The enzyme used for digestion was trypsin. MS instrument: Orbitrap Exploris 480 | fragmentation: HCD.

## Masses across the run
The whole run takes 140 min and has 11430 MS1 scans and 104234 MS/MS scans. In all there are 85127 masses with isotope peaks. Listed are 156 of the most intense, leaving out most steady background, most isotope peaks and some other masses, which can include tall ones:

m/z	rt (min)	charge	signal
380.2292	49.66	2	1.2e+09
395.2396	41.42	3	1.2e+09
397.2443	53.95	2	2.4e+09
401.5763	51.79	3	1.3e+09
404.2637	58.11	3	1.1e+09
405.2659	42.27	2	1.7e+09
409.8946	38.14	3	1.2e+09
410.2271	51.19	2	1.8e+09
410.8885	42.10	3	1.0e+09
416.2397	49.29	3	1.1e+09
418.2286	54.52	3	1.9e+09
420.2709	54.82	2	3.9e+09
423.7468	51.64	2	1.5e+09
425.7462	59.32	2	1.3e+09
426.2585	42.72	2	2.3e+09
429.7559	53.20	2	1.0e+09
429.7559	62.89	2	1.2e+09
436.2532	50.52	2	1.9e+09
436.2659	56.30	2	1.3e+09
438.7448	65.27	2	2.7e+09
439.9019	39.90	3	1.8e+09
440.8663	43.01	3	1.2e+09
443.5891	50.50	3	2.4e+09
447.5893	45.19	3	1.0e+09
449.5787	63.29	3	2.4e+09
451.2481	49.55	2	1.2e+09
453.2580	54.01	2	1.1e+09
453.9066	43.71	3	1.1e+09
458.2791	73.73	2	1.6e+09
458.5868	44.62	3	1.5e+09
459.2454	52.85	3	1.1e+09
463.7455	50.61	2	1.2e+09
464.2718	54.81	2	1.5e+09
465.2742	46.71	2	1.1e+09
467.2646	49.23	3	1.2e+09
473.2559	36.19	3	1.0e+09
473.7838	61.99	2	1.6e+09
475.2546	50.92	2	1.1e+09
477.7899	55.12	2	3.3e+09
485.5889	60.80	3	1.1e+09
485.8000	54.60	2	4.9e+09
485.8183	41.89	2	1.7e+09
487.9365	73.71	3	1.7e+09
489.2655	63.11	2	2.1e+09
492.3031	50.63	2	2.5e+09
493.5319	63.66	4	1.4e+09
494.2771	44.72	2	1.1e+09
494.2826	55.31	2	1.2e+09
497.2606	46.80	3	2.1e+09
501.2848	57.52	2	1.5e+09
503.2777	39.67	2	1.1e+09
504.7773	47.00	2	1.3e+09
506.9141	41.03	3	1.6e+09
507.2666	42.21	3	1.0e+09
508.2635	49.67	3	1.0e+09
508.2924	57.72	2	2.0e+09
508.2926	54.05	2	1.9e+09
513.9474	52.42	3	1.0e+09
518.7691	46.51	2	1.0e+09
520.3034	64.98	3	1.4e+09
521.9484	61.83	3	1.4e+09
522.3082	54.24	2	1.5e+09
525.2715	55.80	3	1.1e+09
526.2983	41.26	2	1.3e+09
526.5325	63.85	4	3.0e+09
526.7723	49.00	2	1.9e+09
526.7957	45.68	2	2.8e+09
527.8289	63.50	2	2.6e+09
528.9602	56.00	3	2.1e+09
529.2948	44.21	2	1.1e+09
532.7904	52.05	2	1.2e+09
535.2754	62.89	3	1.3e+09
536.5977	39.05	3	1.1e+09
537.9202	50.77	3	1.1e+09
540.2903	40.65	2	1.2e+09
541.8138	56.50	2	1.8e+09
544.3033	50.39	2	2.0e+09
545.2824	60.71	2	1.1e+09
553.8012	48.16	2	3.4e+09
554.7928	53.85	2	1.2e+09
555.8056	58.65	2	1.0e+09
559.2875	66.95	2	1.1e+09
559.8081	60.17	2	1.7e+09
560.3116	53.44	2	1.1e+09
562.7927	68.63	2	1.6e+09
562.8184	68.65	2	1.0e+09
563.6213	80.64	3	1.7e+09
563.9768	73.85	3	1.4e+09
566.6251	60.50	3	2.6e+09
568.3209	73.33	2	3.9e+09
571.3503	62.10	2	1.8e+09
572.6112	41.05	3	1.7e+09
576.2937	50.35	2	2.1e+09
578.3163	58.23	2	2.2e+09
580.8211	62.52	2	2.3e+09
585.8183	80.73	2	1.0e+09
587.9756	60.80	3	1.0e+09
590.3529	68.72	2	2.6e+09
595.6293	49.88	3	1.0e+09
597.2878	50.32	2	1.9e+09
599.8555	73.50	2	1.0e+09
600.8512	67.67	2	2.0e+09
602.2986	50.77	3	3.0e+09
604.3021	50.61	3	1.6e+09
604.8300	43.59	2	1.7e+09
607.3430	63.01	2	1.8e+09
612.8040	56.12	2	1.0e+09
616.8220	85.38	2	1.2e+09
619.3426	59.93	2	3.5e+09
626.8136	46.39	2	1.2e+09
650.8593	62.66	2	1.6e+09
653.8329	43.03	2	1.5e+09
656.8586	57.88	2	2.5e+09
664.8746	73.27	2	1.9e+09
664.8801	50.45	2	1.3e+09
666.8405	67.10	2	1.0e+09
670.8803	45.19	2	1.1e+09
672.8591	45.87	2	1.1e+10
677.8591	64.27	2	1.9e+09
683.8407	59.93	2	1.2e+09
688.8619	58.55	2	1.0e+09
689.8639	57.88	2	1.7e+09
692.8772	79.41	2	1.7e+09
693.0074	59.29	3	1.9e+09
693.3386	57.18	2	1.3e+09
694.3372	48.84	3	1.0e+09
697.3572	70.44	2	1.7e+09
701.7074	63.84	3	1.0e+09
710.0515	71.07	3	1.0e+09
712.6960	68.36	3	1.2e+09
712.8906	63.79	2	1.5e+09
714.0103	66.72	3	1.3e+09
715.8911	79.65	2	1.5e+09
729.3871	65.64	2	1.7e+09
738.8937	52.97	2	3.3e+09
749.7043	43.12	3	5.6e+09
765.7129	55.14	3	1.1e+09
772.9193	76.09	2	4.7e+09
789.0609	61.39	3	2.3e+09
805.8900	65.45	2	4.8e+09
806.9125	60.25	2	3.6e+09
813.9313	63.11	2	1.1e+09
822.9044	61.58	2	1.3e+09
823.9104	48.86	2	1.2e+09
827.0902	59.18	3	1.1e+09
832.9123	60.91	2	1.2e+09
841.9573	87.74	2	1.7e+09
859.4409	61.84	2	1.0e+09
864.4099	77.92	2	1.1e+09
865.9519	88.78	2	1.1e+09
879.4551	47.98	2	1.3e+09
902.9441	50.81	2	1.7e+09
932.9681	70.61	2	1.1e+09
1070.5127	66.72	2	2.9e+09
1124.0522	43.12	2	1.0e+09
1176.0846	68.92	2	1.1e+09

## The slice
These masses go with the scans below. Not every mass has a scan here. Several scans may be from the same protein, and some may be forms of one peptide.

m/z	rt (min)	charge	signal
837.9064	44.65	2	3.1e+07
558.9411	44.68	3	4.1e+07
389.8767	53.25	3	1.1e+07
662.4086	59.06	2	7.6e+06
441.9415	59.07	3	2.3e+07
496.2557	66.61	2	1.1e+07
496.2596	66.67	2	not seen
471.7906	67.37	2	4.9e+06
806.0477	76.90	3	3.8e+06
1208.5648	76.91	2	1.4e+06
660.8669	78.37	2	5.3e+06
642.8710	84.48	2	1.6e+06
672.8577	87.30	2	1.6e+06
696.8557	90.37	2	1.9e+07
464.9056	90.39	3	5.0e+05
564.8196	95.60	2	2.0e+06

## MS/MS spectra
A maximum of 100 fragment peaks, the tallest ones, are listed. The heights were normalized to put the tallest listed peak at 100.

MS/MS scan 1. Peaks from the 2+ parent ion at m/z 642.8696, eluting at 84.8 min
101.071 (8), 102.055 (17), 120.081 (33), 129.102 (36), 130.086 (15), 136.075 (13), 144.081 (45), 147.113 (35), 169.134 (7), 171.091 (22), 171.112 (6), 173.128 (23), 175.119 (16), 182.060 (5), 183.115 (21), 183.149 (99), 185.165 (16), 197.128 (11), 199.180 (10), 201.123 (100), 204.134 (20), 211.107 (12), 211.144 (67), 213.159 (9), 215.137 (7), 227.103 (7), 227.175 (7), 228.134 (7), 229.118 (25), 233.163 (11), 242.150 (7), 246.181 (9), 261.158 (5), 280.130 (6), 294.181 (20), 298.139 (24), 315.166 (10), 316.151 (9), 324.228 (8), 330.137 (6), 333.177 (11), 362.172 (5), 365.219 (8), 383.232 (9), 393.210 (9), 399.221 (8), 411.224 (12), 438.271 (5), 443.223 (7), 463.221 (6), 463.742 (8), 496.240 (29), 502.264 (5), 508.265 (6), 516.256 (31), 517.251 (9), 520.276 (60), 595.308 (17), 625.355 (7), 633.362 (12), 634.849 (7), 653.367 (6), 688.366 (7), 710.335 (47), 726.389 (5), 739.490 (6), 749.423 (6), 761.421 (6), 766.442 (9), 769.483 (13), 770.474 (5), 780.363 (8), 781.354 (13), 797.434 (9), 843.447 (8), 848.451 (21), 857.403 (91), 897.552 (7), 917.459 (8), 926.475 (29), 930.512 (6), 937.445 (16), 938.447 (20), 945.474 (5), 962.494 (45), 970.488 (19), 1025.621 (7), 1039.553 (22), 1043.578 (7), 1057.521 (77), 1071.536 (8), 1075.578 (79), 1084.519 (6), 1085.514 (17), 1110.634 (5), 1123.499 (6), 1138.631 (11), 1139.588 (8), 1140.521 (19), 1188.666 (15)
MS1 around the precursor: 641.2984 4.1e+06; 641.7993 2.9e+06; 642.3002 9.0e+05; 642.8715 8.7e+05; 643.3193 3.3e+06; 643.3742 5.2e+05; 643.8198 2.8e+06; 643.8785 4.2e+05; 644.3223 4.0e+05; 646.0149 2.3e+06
Peptide call: RLMDPLAELVK (0.99)
Assignments: {"102.06": "imm. E", "129.10": "y1-H2O", "130.09": "y1-NH3", "147.11": "y1", "246.18": "y2", "399.22": "b7(2+)", "463.74": "b8(2+)", "516.26": "b4", "520.28": "b9(2+)", "595.31": "b5-H2O", "726.39": "b6", "769.48": "y7", "797.43": "b7", "926.48": "b8", "1039.55": "b9", "1110.63": "y10-H2O", "1138.63": "b10"}
Probable co-eluting peptide: EVSLFDVYEGK/2 at m/z 643.32, with y2 204.13, b2 229.12, b3 316.15, y3 333.18, y4 496.24, y6 710.34, y7 857.40, y8 970.49, y9 1057.52

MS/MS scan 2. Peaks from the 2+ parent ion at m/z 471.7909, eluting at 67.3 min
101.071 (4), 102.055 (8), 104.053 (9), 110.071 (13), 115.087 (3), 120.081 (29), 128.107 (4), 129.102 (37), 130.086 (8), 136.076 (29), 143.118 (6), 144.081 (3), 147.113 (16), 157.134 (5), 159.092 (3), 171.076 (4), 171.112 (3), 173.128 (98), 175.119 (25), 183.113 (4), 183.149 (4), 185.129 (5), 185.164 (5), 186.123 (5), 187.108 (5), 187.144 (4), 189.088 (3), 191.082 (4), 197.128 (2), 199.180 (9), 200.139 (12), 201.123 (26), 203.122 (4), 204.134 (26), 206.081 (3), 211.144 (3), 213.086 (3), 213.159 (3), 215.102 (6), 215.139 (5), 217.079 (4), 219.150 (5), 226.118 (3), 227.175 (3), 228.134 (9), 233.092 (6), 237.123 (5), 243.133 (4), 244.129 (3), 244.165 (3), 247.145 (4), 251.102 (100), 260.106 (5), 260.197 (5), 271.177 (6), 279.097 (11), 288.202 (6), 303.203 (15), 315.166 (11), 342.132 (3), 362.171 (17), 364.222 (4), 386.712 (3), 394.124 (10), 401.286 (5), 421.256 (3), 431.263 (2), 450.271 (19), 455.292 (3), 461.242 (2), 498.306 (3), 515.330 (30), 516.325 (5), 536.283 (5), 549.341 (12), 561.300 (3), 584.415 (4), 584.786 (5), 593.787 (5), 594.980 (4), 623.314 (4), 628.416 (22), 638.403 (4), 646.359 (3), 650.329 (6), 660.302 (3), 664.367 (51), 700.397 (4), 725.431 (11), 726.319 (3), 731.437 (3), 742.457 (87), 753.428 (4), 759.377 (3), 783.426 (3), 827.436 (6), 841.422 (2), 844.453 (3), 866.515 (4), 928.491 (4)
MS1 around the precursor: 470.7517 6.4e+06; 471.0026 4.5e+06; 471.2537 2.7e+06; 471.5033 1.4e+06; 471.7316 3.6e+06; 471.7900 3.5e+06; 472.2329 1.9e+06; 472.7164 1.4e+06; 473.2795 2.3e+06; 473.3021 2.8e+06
Peptide call: SLNINIIR (0.99)
Assignments: {"173.13": "a2", "175.12": "y1", "183.11": "b2-H2O", "201.12": "b2", "271.18": "y2-NH3", "288.20": "y2", "315.17": "b3", "401.29": "y3", "498.31": "y4-NH3", "515.33": "y4", "628.42": "y5", "725.43": "y6-NH3", "742.46": "y6"}
Probable co-eluting peptide: DYDVFVGK/2 at m/z 471.73, with y1 147.11, y2 204.13, b2 279.10, y3 303.20, b3 394.12, y4 450.27, y5 549.34, y6 664.37

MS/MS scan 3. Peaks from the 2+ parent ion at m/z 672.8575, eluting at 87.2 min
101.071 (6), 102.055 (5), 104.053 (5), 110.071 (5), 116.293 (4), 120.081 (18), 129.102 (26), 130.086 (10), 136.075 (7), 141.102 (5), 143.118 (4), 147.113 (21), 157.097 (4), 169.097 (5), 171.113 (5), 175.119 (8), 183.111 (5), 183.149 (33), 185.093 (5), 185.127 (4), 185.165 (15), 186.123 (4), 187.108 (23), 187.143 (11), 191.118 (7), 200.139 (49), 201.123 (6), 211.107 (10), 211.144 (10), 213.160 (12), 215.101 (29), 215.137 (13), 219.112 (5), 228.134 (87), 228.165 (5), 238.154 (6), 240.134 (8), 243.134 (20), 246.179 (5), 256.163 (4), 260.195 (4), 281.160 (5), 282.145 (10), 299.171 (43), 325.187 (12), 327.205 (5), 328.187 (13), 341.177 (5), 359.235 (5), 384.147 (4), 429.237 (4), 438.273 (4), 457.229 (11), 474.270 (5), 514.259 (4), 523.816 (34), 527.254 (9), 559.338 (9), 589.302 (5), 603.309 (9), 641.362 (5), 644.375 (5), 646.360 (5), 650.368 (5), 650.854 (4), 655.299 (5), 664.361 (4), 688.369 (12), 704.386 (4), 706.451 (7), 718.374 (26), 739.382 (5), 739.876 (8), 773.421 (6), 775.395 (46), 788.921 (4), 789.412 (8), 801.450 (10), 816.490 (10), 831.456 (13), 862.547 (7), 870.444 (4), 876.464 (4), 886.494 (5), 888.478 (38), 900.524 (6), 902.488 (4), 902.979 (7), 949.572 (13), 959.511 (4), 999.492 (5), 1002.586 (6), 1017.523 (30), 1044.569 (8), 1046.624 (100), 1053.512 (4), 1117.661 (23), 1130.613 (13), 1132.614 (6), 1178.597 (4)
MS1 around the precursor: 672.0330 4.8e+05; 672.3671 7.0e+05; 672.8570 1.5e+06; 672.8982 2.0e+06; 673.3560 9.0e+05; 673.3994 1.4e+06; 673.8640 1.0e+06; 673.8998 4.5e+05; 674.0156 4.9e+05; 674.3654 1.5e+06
Peptide call: DVLELTAEDIAR (0.90)
Assignments: {"102.06": "imm. E", "175.12": "y1", "187.11": "a2", "215.10": "b2", "328.19": "b3", "359.24": "y3", "429.24": "a4", "457.23": "b4", "474.27": "y4", "603.31": "y5", "775.40": "y7", "888.48": "y8", "1017.52": "y9", "1130.61": "y10"}
Probable co-eluting peptide: NLAPSGVTFVIVK/2 at m/z 672.90, with y1 147.11, b2 228.13, y2 246.18, b3 299.17, y6 706.45, y9 949.57, y10 1046.62, y11 1117.66

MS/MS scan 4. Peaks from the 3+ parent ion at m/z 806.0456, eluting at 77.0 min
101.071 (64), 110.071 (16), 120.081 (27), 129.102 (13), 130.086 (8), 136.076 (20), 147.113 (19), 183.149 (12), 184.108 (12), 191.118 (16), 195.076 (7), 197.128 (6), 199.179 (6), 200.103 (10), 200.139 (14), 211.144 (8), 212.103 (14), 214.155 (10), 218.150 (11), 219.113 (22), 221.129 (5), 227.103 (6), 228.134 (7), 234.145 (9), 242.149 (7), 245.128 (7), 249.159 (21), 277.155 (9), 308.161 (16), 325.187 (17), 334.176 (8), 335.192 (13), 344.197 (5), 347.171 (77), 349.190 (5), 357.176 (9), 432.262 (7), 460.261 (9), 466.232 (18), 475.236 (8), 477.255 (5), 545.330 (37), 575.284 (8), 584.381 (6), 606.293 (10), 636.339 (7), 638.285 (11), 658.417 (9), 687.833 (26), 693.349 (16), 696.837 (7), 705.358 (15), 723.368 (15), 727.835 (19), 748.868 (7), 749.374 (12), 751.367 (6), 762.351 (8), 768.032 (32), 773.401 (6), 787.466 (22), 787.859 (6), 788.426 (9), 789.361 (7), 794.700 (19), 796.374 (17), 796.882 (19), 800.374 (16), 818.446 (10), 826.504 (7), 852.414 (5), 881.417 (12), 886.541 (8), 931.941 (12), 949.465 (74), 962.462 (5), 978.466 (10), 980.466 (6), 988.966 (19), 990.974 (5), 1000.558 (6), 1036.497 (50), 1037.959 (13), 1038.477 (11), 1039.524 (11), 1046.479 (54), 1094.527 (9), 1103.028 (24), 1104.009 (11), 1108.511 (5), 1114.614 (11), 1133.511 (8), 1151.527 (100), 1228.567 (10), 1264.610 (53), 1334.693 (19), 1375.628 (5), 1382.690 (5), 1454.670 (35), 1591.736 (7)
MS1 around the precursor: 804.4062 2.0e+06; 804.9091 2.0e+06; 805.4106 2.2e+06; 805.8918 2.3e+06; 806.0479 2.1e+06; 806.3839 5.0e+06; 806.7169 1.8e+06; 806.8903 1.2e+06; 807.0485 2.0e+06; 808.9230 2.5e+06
Peptide call: NPLDNTAVHPESYC(+57.02)IVEQMAK (0.99)
Assignments: {"101.07": "imm. Q", "110.07": "imm. H", "129.10": "y1-H2O", "130.09": "y1-NH3", "136.08": "imm. Y", "147.11": "y1", "184.11": "a2", "195.08": "b2-NH3", "200.14": "y2-H2O", "212.10": "b2", "218.15": "y2", "308.16": "b3-NH3", "325.19": "b3", "349.19": "y3", "357.18": "VEQ internal", "477.26": "y4", "606.29": "y5", "638.29": "b6-NH3", "705.36": "y6", "727.84": "y12(2+)", "768.03": "y20(3+)", "787.86": "y13-NH3(2+)", "796.37": "y13(2+)", "796.88": "y13(2+) isotope", "800.37": "precursor-NH3(3+)", "818.45": "y7", "881.42": "y15(2+)", "931.94": "y16(2+)", "962.46": "b9", "978.47": "y8", "988.97": "y17(2+)", "1037.96": "y18-NH3(2+)", "1046.48": "y18(2+)", "1103.03": "y19(2+)", "1151.53": "y20(2+)", "1228.57": "y10", "1454.67": "y12", "1591.74": "y13"}
Probable co-eluting peptide: FAQIDSPESGIMTSK/2 at m/z 805.89, with b2 219.11, y2 234.15, y3 335.19, b3 347.17, y4 466.23, b5 575.28, y6 636.34, y7 723.37, y8 852.41, y9 949.47, y10 1036.50, y12 1264.61

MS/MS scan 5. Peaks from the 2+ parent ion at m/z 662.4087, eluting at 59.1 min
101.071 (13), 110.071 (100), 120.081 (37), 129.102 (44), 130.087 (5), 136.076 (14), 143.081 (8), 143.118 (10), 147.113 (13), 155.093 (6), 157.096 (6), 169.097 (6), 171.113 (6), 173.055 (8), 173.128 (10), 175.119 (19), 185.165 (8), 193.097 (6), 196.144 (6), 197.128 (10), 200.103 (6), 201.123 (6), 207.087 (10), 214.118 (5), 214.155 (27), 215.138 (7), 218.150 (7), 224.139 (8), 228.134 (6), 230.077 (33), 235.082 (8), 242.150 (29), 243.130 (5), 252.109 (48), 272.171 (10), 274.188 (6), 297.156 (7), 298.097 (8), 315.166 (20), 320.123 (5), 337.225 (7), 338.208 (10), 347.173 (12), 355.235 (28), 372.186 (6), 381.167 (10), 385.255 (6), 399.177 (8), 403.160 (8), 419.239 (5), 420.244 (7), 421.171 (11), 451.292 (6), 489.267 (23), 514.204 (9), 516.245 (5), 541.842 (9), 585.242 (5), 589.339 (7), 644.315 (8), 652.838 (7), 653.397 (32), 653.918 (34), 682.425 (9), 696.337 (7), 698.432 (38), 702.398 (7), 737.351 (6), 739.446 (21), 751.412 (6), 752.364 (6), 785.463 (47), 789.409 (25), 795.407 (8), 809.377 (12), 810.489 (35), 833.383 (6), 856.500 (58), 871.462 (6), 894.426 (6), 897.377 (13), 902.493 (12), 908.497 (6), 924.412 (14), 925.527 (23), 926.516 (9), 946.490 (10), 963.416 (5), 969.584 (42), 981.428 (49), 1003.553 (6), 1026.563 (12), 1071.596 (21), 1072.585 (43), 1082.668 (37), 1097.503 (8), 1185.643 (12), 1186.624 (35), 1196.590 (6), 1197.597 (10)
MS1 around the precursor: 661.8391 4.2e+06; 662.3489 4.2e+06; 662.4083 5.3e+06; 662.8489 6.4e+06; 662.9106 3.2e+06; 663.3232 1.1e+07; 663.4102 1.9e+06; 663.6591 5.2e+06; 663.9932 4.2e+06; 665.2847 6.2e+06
Peptide call: QLLLASPLGQKR (0.99)
Assignments: {"101.07": "a1", "175.12": "y1", "214.16": "a2", "224.14": "b2-H2O", "242.15": "b2", "337.23": "b3-H2O", "338.21": "b3-NH3", "355.24": "b3", "420.24": "y8-NH3(2+)", "451.29": "b4-NH3", "541.84": "y10(2+)", "698.43": "y6", "785.46": "y7", "856.50": "y8", "969.58": "y9", "1082.67": "y10"}

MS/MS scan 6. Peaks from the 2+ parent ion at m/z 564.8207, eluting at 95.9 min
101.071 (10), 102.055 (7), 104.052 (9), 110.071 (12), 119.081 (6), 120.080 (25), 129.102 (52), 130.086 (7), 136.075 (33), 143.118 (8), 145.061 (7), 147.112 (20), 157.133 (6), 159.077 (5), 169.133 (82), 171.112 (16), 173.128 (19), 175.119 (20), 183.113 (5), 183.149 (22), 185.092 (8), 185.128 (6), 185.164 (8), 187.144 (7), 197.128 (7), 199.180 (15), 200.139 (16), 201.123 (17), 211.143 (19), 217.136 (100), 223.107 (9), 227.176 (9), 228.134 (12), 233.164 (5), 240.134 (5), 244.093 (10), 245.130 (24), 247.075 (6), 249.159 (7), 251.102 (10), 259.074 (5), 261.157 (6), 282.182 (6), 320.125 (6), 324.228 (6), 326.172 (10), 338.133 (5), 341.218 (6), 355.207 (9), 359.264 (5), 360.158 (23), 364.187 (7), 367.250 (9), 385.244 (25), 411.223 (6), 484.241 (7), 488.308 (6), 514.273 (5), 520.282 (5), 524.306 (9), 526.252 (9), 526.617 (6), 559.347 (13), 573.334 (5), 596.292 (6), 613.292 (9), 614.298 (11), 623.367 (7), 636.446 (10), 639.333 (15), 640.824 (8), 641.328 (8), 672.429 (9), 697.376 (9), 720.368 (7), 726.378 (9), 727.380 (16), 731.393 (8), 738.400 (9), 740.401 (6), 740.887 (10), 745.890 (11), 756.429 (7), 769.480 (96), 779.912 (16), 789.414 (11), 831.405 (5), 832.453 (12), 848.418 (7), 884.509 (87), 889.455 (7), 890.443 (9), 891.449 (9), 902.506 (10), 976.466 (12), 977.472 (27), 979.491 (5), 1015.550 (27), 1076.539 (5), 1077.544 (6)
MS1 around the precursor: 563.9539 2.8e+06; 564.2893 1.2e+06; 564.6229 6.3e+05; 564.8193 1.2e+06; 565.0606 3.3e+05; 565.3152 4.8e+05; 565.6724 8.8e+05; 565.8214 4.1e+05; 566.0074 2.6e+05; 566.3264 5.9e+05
Against scan 1, this peptide measures about 156.10 Da lighter. Shared peaks include that scan's y1 and y7. Shifted by that mass: that scan's b4 to 360.16 (b3 here), b7 to 641.33 (b6 here).
Peptide call: LMDPLAELVK (0.99)
Assignments: {"102.06": "imm. E", "104.05": "imm. M", "129.10": "y1-H2O", "130.09": "y1-NH3", "147.11": "y1", "217.14": "a2", "245.13": "b2", "282.18": "PLA internal", "326.17": "DPL internal", "359.26": "y3", "360.16": "b3", "385.24": "y7(2+)", "411.22": "PLAE internal", "488.31": "y4", "524.31": "PLAEL internal", "559.35": "y5", "641.33": "b6", "672.43": "y6", "769.48": "y7", "884.51": "y8", "1015.55": "y9"}
Probable co-eluting peptide: IGTVGDAVSYIEEHAK/3 at m/z 563.62, with b2 171.11, y3 355.21, y5 613.29, y6 726.38, y8 976.47

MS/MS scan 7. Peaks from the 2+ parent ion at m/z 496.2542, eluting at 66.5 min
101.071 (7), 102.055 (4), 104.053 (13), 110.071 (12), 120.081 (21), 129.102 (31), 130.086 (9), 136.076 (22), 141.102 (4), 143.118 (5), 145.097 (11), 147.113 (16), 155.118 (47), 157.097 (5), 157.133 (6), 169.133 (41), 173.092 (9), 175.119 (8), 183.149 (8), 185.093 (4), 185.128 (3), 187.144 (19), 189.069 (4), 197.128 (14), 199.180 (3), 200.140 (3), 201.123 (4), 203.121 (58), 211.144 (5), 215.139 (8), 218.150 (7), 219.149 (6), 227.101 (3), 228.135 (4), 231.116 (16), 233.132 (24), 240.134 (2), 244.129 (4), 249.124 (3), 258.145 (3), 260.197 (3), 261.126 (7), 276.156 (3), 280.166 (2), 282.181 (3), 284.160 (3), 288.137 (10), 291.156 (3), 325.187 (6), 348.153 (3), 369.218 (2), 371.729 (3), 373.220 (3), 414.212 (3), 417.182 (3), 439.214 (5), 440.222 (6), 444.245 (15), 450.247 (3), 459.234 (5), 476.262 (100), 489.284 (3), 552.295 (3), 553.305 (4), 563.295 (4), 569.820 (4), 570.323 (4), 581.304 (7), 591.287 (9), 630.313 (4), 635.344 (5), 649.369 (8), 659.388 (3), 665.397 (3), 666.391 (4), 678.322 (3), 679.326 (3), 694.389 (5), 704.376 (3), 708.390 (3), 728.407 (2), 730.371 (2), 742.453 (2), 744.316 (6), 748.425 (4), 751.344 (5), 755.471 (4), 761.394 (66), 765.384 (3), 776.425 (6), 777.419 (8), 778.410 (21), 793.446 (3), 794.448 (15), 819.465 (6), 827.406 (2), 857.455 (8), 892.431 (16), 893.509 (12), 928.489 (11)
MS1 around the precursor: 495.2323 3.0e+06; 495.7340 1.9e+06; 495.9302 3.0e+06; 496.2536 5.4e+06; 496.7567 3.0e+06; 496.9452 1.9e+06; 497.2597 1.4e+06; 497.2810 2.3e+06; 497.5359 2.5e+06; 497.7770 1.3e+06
Peptide call: VMGIDPGFR (0.99)
Assignments: {"104.05": "imm. M", "120.08": "imm. F", "175.12": "y1", "203.12": "a2", "231.12": "b2", "288.14": "b3", "417.18": "MGID internal", "459.23": "y4-NH3", "476.26": "y4", "591.29": "y5", "704.38": "y6", "761.39": "y7", "892.43": "y8"}
Probable co-eluting peptide: M(+15.99)ISPLAYIHPEAK/3 at m/z 495.93, with y1 147.11, y2 218.15, b2 261.13, y4 444.25, y5 581.30, y6 694.39, y7 857.46, y8 928.49

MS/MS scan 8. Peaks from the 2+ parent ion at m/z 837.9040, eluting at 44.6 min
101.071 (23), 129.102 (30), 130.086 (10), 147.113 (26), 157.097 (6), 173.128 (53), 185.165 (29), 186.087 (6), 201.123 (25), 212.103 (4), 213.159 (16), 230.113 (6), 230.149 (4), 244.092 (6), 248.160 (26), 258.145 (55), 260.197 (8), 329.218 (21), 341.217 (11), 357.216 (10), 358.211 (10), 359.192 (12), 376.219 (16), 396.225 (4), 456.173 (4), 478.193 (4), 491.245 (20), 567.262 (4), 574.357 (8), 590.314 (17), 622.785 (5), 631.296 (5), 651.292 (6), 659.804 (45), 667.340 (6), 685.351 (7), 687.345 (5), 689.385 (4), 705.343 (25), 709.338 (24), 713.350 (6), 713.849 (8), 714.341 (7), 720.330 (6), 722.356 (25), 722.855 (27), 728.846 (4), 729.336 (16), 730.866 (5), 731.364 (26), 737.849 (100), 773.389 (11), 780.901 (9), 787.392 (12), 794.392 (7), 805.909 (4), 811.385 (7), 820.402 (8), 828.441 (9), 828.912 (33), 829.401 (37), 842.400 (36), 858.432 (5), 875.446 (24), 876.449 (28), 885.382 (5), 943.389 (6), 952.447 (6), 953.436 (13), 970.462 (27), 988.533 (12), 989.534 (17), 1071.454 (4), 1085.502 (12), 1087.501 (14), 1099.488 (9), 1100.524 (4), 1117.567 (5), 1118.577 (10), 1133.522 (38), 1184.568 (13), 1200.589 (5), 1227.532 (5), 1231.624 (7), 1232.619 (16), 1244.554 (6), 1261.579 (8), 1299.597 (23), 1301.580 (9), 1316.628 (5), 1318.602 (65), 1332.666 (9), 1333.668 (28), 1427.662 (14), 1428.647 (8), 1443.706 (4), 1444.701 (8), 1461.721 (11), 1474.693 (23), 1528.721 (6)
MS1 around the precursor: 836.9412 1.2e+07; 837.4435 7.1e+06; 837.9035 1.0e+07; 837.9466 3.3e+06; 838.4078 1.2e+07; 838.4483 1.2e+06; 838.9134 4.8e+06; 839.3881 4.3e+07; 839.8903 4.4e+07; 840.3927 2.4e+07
Peptide call: SIGVGQYQHDVDQTK (0.99)
Assignments: {"101.07": "imm. Q", "129.10": "y1-H2O", "130.09": "y1-NH3", "147.11": "y1", "157.10": "GV internal", "173.13": "a2", "186.09": "GQ internal", "201.12": "b2", "212.10": "QT-H2O internal", "230.11": "QT internal", "230.15": "a3", "244.09": "DQ internal", "248.16": "y2", "258.15": "b3", "329.22": "a4", "357.22": "b4", "358.21": "y3-H2O", "359.19": "y3-NH3", "376.22": "y3", "396.23": "b5-H2O", "491.25": "y4", "567.26": "y9(2+)", "590.31": "y5", "622.79": "y10-NH3(2+)", "631.30": "y10(2+)", "651.29": "y11-NH3(2+)", "659.80": "y11(2+)", "687.35": "b7-H2O", "709.34": "y12(2+)", "728.85": "y13-H2O(2+)", "729.34": "y13-NH3(2+)", "737.85": "y13(2+)", "794.39": "y14(2+)", "829.40": "precursor-NH3(2+)", "842.40": "y7", "1085.50": "b10", "1133.52": "y9", "1184.57": "b11", "1244.55": "y10-NH3", "1261.58": "y10", "1299.60": "b12", "1301.58": "y11-NH3", "1318.60": "y11", "1427.66": "b13", "1474.69": "y13"}
Probable co-eluting peptide: LVQTNEIGEDGKEIK/2 at m/z 836.94, with b2 213.16, y2 260.20, b3 341.22, y5 574.36, b6 685.35, y6 689.39, y8 875.45, y9 988.53, y10 1117.57, y11 1231.62, y12 1332.67

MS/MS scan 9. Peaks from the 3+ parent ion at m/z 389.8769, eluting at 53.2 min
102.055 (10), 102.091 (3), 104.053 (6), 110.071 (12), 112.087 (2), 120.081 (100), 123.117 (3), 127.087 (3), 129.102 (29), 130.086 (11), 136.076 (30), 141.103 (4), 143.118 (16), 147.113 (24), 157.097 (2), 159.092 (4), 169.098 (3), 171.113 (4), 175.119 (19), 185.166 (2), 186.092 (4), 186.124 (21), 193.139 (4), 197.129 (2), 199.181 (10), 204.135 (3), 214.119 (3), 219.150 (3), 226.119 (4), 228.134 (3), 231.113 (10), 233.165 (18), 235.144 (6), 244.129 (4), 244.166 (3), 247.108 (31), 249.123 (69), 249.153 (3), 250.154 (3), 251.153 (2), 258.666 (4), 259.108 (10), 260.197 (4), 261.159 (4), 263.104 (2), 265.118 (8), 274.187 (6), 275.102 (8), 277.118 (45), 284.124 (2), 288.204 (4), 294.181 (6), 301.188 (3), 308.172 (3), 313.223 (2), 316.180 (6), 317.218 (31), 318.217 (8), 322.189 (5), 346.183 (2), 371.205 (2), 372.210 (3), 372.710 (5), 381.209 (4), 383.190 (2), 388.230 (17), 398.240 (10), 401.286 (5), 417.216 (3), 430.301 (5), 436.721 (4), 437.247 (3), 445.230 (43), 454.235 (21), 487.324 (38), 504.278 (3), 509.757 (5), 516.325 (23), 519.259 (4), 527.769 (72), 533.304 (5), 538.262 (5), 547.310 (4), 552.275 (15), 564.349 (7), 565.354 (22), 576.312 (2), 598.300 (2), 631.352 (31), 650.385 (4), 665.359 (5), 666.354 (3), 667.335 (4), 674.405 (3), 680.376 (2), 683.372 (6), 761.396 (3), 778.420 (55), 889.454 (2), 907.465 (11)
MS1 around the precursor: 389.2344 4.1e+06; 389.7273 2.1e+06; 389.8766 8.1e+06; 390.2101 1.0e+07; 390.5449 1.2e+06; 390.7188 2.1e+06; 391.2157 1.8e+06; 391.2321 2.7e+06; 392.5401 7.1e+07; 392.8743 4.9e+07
Peptide call: IFEFDKNVR (0.99)
Assignments: {"102.06": "imm. E", "112.09": "imm. R-NH3", "120.08": "imm. F", "175.12": "y1", "233.17": "a2", "250.15": "y4-NH3(2+)", "258.67": "y4(2+)", "261.16": "b2", "274.19": "y2", "316.18": "y5(2+)", "371.21": "y3-NH3", "388.23": "y3", "445.23": "y7-H2O(2+)", "454.24": "y7(2+)", "516.33": "y4", "519.26": "b4-H2O", "527.77": "y8(2+)", "631.35": "y5", "761.40": "y6-NH3", "778.42": "y6", "889.45": "y7-H2O", "907.47": "y7"}

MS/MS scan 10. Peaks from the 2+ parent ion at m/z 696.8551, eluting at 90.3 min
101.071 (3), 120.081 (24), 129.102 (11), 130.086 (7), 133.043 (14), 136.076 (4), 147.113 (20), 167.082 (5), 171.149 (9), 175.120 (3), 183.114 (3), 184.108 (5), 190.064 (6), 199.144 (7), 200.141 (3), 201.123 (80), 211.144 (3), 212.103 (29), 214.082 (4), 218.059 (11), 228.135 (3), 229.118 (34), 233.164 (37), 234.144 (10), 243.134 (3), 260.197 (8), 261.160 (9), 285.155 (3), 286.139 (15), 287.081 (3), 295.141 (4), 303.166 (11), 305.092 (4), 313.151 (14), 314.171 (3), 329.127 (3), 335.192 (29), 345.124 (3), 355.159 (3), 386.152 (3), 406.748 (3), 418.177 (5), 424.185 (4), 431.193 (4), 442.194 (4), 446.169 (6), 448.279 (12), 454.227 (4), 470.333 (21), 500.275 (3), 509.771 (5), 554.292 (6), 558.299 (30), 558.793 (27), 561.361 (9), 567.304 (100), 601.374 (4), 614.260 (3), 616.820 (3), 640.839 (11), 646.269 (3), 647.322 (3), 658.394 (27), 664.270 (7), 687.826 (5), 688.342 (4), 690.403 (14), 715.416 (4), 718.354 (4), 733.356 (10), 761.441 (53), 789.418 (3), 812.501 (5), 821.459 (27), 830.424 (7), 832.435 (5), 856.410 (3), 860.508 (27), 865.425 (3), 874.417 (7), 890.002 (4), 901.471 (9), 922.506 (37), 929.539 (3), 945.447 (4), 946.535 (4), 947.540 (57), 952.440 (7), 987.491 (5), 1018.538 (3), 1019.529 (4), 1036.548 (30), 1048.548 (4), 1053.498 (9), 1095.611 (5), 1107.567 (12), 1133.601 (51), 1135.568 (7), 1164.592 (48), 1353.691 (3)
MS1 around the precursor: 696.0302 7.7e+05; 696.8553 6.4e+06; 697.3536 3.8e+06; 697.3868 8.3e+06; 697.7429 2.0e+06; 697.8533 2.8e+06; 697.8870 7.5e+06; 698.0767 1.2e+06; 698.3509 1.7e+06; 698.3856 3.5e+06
Peptide call: DLGC(+57.02)SVAELITSK (0.99)
Assignments: {"129.10": "y1-H2O", "130.09": "y1-NH3", "133.04": "imm. C(cam)", "147.11": "y1", "201.12": "a2", "229.12": "b2", "234.14": "y2", "286.14": "b3", "287.08": "GC(+57.02)S-H2O internal", "305.09": "GC(+57.02)S internal", "314.17": "AEL internal", "335.19": "y3", "418.18": "a4", "446.17": "b4", "448.28": "y4", "554.29": "y10(2+)", "561.36": "y5", "614.26": "b6-H2O", "688.34": "precursor-NH3(2+)", "690.40": "y6", "761.44": "y7", "860.51": "y8", "947.54": "y9", "1107.57": "y10", "1164.59": "y11"}
Probable co-eluting peptide: LFPNTYGMPLIK/2 at m/z 697.38, with y2 260.20, b2 261.16, y4 470.33, y5 601.37, y6 658.39, y7 821.46, y8 922.51, y9 1036.55, y10 1133.60

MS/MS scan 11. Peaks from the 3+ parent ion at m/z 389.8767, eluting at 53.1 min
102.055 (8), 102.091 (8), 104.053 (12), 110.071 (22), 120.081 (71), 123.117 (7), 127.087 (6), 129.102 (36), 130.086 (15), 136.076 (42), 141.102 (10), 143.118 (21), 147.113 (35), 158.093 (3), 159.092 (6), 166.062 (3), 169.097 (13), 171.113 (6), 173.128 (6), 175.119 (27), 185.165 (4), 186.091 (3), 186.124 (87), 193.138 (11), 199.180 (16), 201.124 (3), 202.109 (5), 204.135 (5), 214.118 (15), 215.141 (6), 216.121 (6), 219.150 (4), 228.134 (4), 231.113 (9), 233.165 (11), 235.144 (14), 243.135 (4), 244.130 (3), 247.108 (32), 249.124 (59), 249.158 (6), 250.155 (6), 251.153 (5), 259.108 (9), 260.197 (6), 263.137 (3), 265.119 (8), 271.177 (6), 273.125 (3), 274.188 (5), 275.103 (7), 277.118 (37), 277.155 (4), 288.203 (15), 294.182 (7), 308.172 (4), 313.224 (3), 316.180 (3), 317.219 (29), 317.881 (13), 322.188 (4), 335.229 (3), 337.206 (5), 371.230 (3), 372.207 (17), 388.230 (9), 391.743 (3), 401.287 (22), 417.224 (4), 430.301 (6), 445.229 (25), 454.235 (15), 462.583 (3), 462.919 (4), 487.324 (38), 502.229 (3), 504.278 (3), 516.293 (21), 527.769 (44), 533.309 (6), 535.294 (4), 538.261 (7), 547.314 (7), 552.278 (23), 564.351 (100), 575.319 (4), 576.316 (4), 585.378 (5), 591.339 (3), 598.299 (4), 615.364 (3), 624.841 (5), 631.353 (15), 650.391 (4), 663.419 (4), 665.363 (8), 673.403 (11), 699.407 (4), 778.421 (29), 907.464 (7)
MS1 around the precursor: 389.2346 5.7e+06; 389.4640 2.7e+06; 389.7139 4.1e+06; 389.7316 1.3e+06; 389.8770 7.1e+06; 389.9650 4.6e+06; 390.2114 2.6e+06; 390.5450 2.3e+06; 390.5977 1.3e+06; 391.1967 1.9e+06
The same precursor as scan 9 and at about the same time. Recurring here: that scan's y2, y3, y5, y5(2+), y6, y7, y7(2+) and y8(2+).
Peptide call: IFEFDKNVR (0.99)
Assignments: {"102.06": "imm. E", "120.08": "imm. F", "158.09": "y1-NH3", "175.12": "y1", "233.17": "a2", "250.16": "y4-NH3(2+)", "274.19": "y2", "316.18": "y5(2+)", "388.23": "y3", "445.23": "y7-H2O(2+)", "454.24": "y7(2+)", "527.77": "y8(2+)", "631.35": "y5", "778.42": "y6", "907.46": "y7"}

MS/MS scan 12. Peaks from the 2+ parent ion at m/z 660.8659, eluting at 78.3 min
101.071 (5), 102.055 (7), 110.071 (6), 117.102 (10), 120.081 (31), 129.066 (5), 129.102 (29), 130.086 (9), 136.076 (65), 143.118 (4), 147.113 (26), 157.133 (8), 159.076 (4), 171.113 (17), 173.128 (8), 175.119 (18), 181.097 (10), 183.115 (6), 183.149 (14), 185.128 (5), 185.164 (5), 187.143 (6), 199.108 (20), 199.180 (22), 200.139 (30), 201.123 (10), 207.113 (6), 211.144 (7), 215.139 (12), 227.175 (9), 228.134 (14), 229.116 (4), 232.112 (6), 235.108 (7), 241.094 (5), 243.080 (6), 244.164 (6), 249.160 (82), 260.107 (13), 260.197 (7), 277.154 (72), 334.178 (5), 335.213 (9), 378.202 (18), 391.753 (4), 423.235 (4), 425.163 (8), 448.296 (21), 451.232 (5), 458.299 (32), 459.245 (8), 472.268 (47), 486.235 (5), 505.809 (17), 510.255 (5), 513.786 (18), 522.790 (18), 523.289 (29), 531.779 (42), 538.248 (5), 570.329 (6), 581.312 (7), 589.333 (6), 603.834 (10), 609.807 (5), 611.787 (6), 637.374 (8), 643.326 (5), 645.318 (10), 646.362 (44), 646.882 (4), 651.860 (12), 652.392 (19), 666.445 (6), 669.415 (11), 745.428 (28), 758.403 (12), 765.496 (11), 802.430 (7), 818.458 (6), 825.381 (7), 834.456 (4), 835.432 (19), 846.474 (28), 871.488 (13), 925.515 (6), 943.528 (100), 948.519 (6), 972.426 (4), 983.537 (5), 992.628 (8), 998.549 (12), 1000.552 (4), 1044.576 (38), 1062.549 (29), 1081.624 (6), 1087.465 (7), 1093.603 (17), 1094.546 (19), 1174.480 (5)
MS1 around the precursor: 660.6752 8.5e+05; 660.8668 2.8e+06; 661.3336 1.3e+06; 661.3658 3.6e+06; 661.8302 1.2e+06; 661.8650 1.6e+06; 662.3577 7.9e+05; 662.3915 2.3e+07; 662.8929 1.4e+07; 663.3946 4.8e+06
Peptide call: YLTPTVGMPTLK (0.99)
Assignments: {"129.10": "y1-H2O", "130.09": "y1-NH3", "136.08": "imm. Y", "147.11": "y1", "171.11": "TP-CO internal", "173.13": "TV-CO internal", "181.10": "TP-H2O internal", "183.12": "TV-H2O internal", "187.14": "LT-CO internal", "199.11": "TP internal", "201.12": "TV internal", "215.14": "LT internal", "249.16": "a2", "260.20": "y2", "277.15": "b2", "378.20": "b3", "458.30": "y4", "472.27": "y9(2+)", "486.24": "PTVGM internal", "513.79": "y10-H2O(2+)", "522.79": "y10(2+)", "570.33": "y11-H2O(2+)", "589.33": "y5", "646.36": "y6", "651.86": "precursor-H2O(2+)", "745.43": "y7", "846.47": "y8", "925.52": "y9-H2O", "943.53": "y9", "1044.58": "y10"}

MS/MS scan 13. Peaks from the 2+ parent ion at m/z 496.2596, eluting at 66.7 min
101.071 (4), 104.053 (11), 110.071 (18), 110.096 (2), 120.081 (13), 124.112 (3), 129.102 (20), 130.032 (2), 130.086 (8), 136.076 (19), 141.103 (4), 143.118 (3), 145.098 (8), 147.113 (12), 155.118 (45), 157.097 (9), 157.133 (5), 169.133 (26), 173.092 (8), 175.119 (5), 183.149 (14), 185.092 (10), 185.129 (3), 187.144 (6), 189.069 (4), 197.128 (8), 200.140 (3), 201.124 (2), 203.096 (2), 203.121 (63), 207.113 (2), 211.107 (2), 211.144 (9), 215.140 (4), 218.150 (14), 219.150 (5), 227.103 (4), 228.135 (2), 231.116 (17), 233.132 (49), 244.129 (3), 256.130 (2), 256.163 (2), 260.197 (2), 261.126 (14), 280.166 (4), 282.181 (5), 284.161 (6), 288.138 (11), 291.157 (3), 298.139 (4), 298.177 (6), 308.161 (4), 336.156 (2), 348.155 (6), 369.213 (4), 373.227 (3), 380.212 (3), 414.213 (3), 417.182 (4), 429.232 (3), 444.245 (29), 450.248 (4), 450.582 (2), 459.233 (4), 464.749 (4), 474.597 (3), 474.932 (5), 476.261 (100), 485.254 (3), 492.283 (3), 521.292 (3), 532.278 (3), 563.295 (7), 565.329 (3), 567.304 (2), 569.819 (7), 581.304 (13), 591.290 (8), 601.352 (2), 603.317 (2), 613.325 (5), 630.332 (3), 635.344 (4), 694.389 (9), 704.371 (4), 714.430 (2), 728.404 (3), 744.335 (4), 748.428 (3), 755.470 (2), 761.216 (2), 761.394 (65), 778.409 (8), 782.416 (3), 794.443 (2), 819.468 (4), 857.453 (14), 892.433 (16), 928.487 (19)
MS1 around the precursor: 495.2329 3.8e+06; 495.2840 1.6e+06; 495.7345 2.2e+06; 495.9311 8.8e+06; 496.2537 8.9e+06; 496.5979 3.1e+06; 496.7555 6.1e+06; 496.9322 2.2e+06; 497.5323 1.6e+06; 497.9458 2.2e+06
The same precursor as scan 7 and at about the same time. Shared peaks include scan 7's b2, b3, y1, y4, y5, y6, y7 and y8.
Peptide call: VMGIDPGFR (0.90)
Assignments: {"104.05": "imm. M", "120.08": "imm. F", "175.12": "y1", "203.12": "a2", "231.12": "b2", "288.14": "b3", "417.18": "MGID internal", "459.23": "y4-NH3", "476.26": "y4", "591.29": "y5", "704.37": "y6", "761.39": "y7", "892.43": "y8"}
Probable co-eluting peptide: M(+15.99)ISPLAYIHPEAK/3 at m/z 495.93, with y1 147.11, y2 218.15, b2 261.13, y4 444.25, y5 581.30, y6 694.39, y7 857.45, y8 928.49

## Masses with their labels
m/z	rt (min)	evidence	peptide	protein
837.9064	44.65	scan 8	SIGVGQYQHDVDQTK	RNA-binding transcriptional accessory protein (A0A412PC47)
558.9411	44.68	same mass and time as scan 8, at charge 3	SIGVGQYQHDVDQTK	RNA-binding transcriptional accessory protein (A0A412PC47)
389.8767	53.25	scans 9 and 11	IFEFDKNVR	RNA-binding transcriptional accessory protein (A0A412PC47)
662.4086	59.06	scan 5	QLLLASPLGQKR	RNA-binding transcriptional accessory protein (A0A412PC47)
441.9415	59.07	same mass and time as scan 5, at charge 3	QLLLASPLGQKR	RNA-binding transcriptional accessory protein (A0A412PC47)
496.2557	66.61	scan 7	VMGIDPGFR	RNA-binding transcriptional accessory protein (A0A412PC47)
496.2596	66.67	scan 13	VMGIDPGFR	RNA-binding transcriptional accessory protein (A0A412PC47)
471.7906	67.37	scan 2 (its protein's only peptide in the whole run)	SLNINIIR	beta-galactosidase (A0A6N2TQ96) (rests on one peptide)
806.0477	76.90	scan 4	NPLDNTAVHPESYC(+57.02)IVEQMAK	RNA-binding transcriptional accessory protein (A0A412PC47)
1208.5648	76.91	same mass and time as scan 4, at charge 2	NPLDNTAVHPESYC(+57.02)IVEQMAK	RNA-binding transcriptional accessory protein (A0A412PC47)
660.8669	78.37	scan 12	YLTPTVGMPTLK	RNA-binding transcriptional accessory protein (A0A412PC47)
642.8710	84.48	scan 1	RLMDPLAELVK	RNA-binding transcriptional accessory protein (A0A412PC47)
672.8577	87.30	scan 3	DVLELTAEDIAR	XRE family transcriptional regulator (A0A415N7Q8)
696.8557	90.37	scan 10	DLGC(+57.02)SVAELITSK	RNA-binding transcriptional accessory protein (A0A412PC47)
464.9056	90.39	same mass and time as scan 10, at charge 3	DLGC(+57.02)SVAELITSK	RNA-binding transcriptional accessory protein (A0A412PC47)
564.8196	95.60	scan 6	LMDPLAELVK	RNA-binding transcriptional accessory protein (A0A412PC47)

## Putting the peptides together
- Scans 1, 4, 5, 6, 7, 8, 9, 10, 11, 12 and 13: 9 peptides of RNA-binding transcriptional accessory protein (DWX27_06815, A0A412PC47, Bacteroides intestinalis). These scans cover residues 304-324, 435-445, 450-464, 547-580, 591-602 and 621-629 of its 708 residues.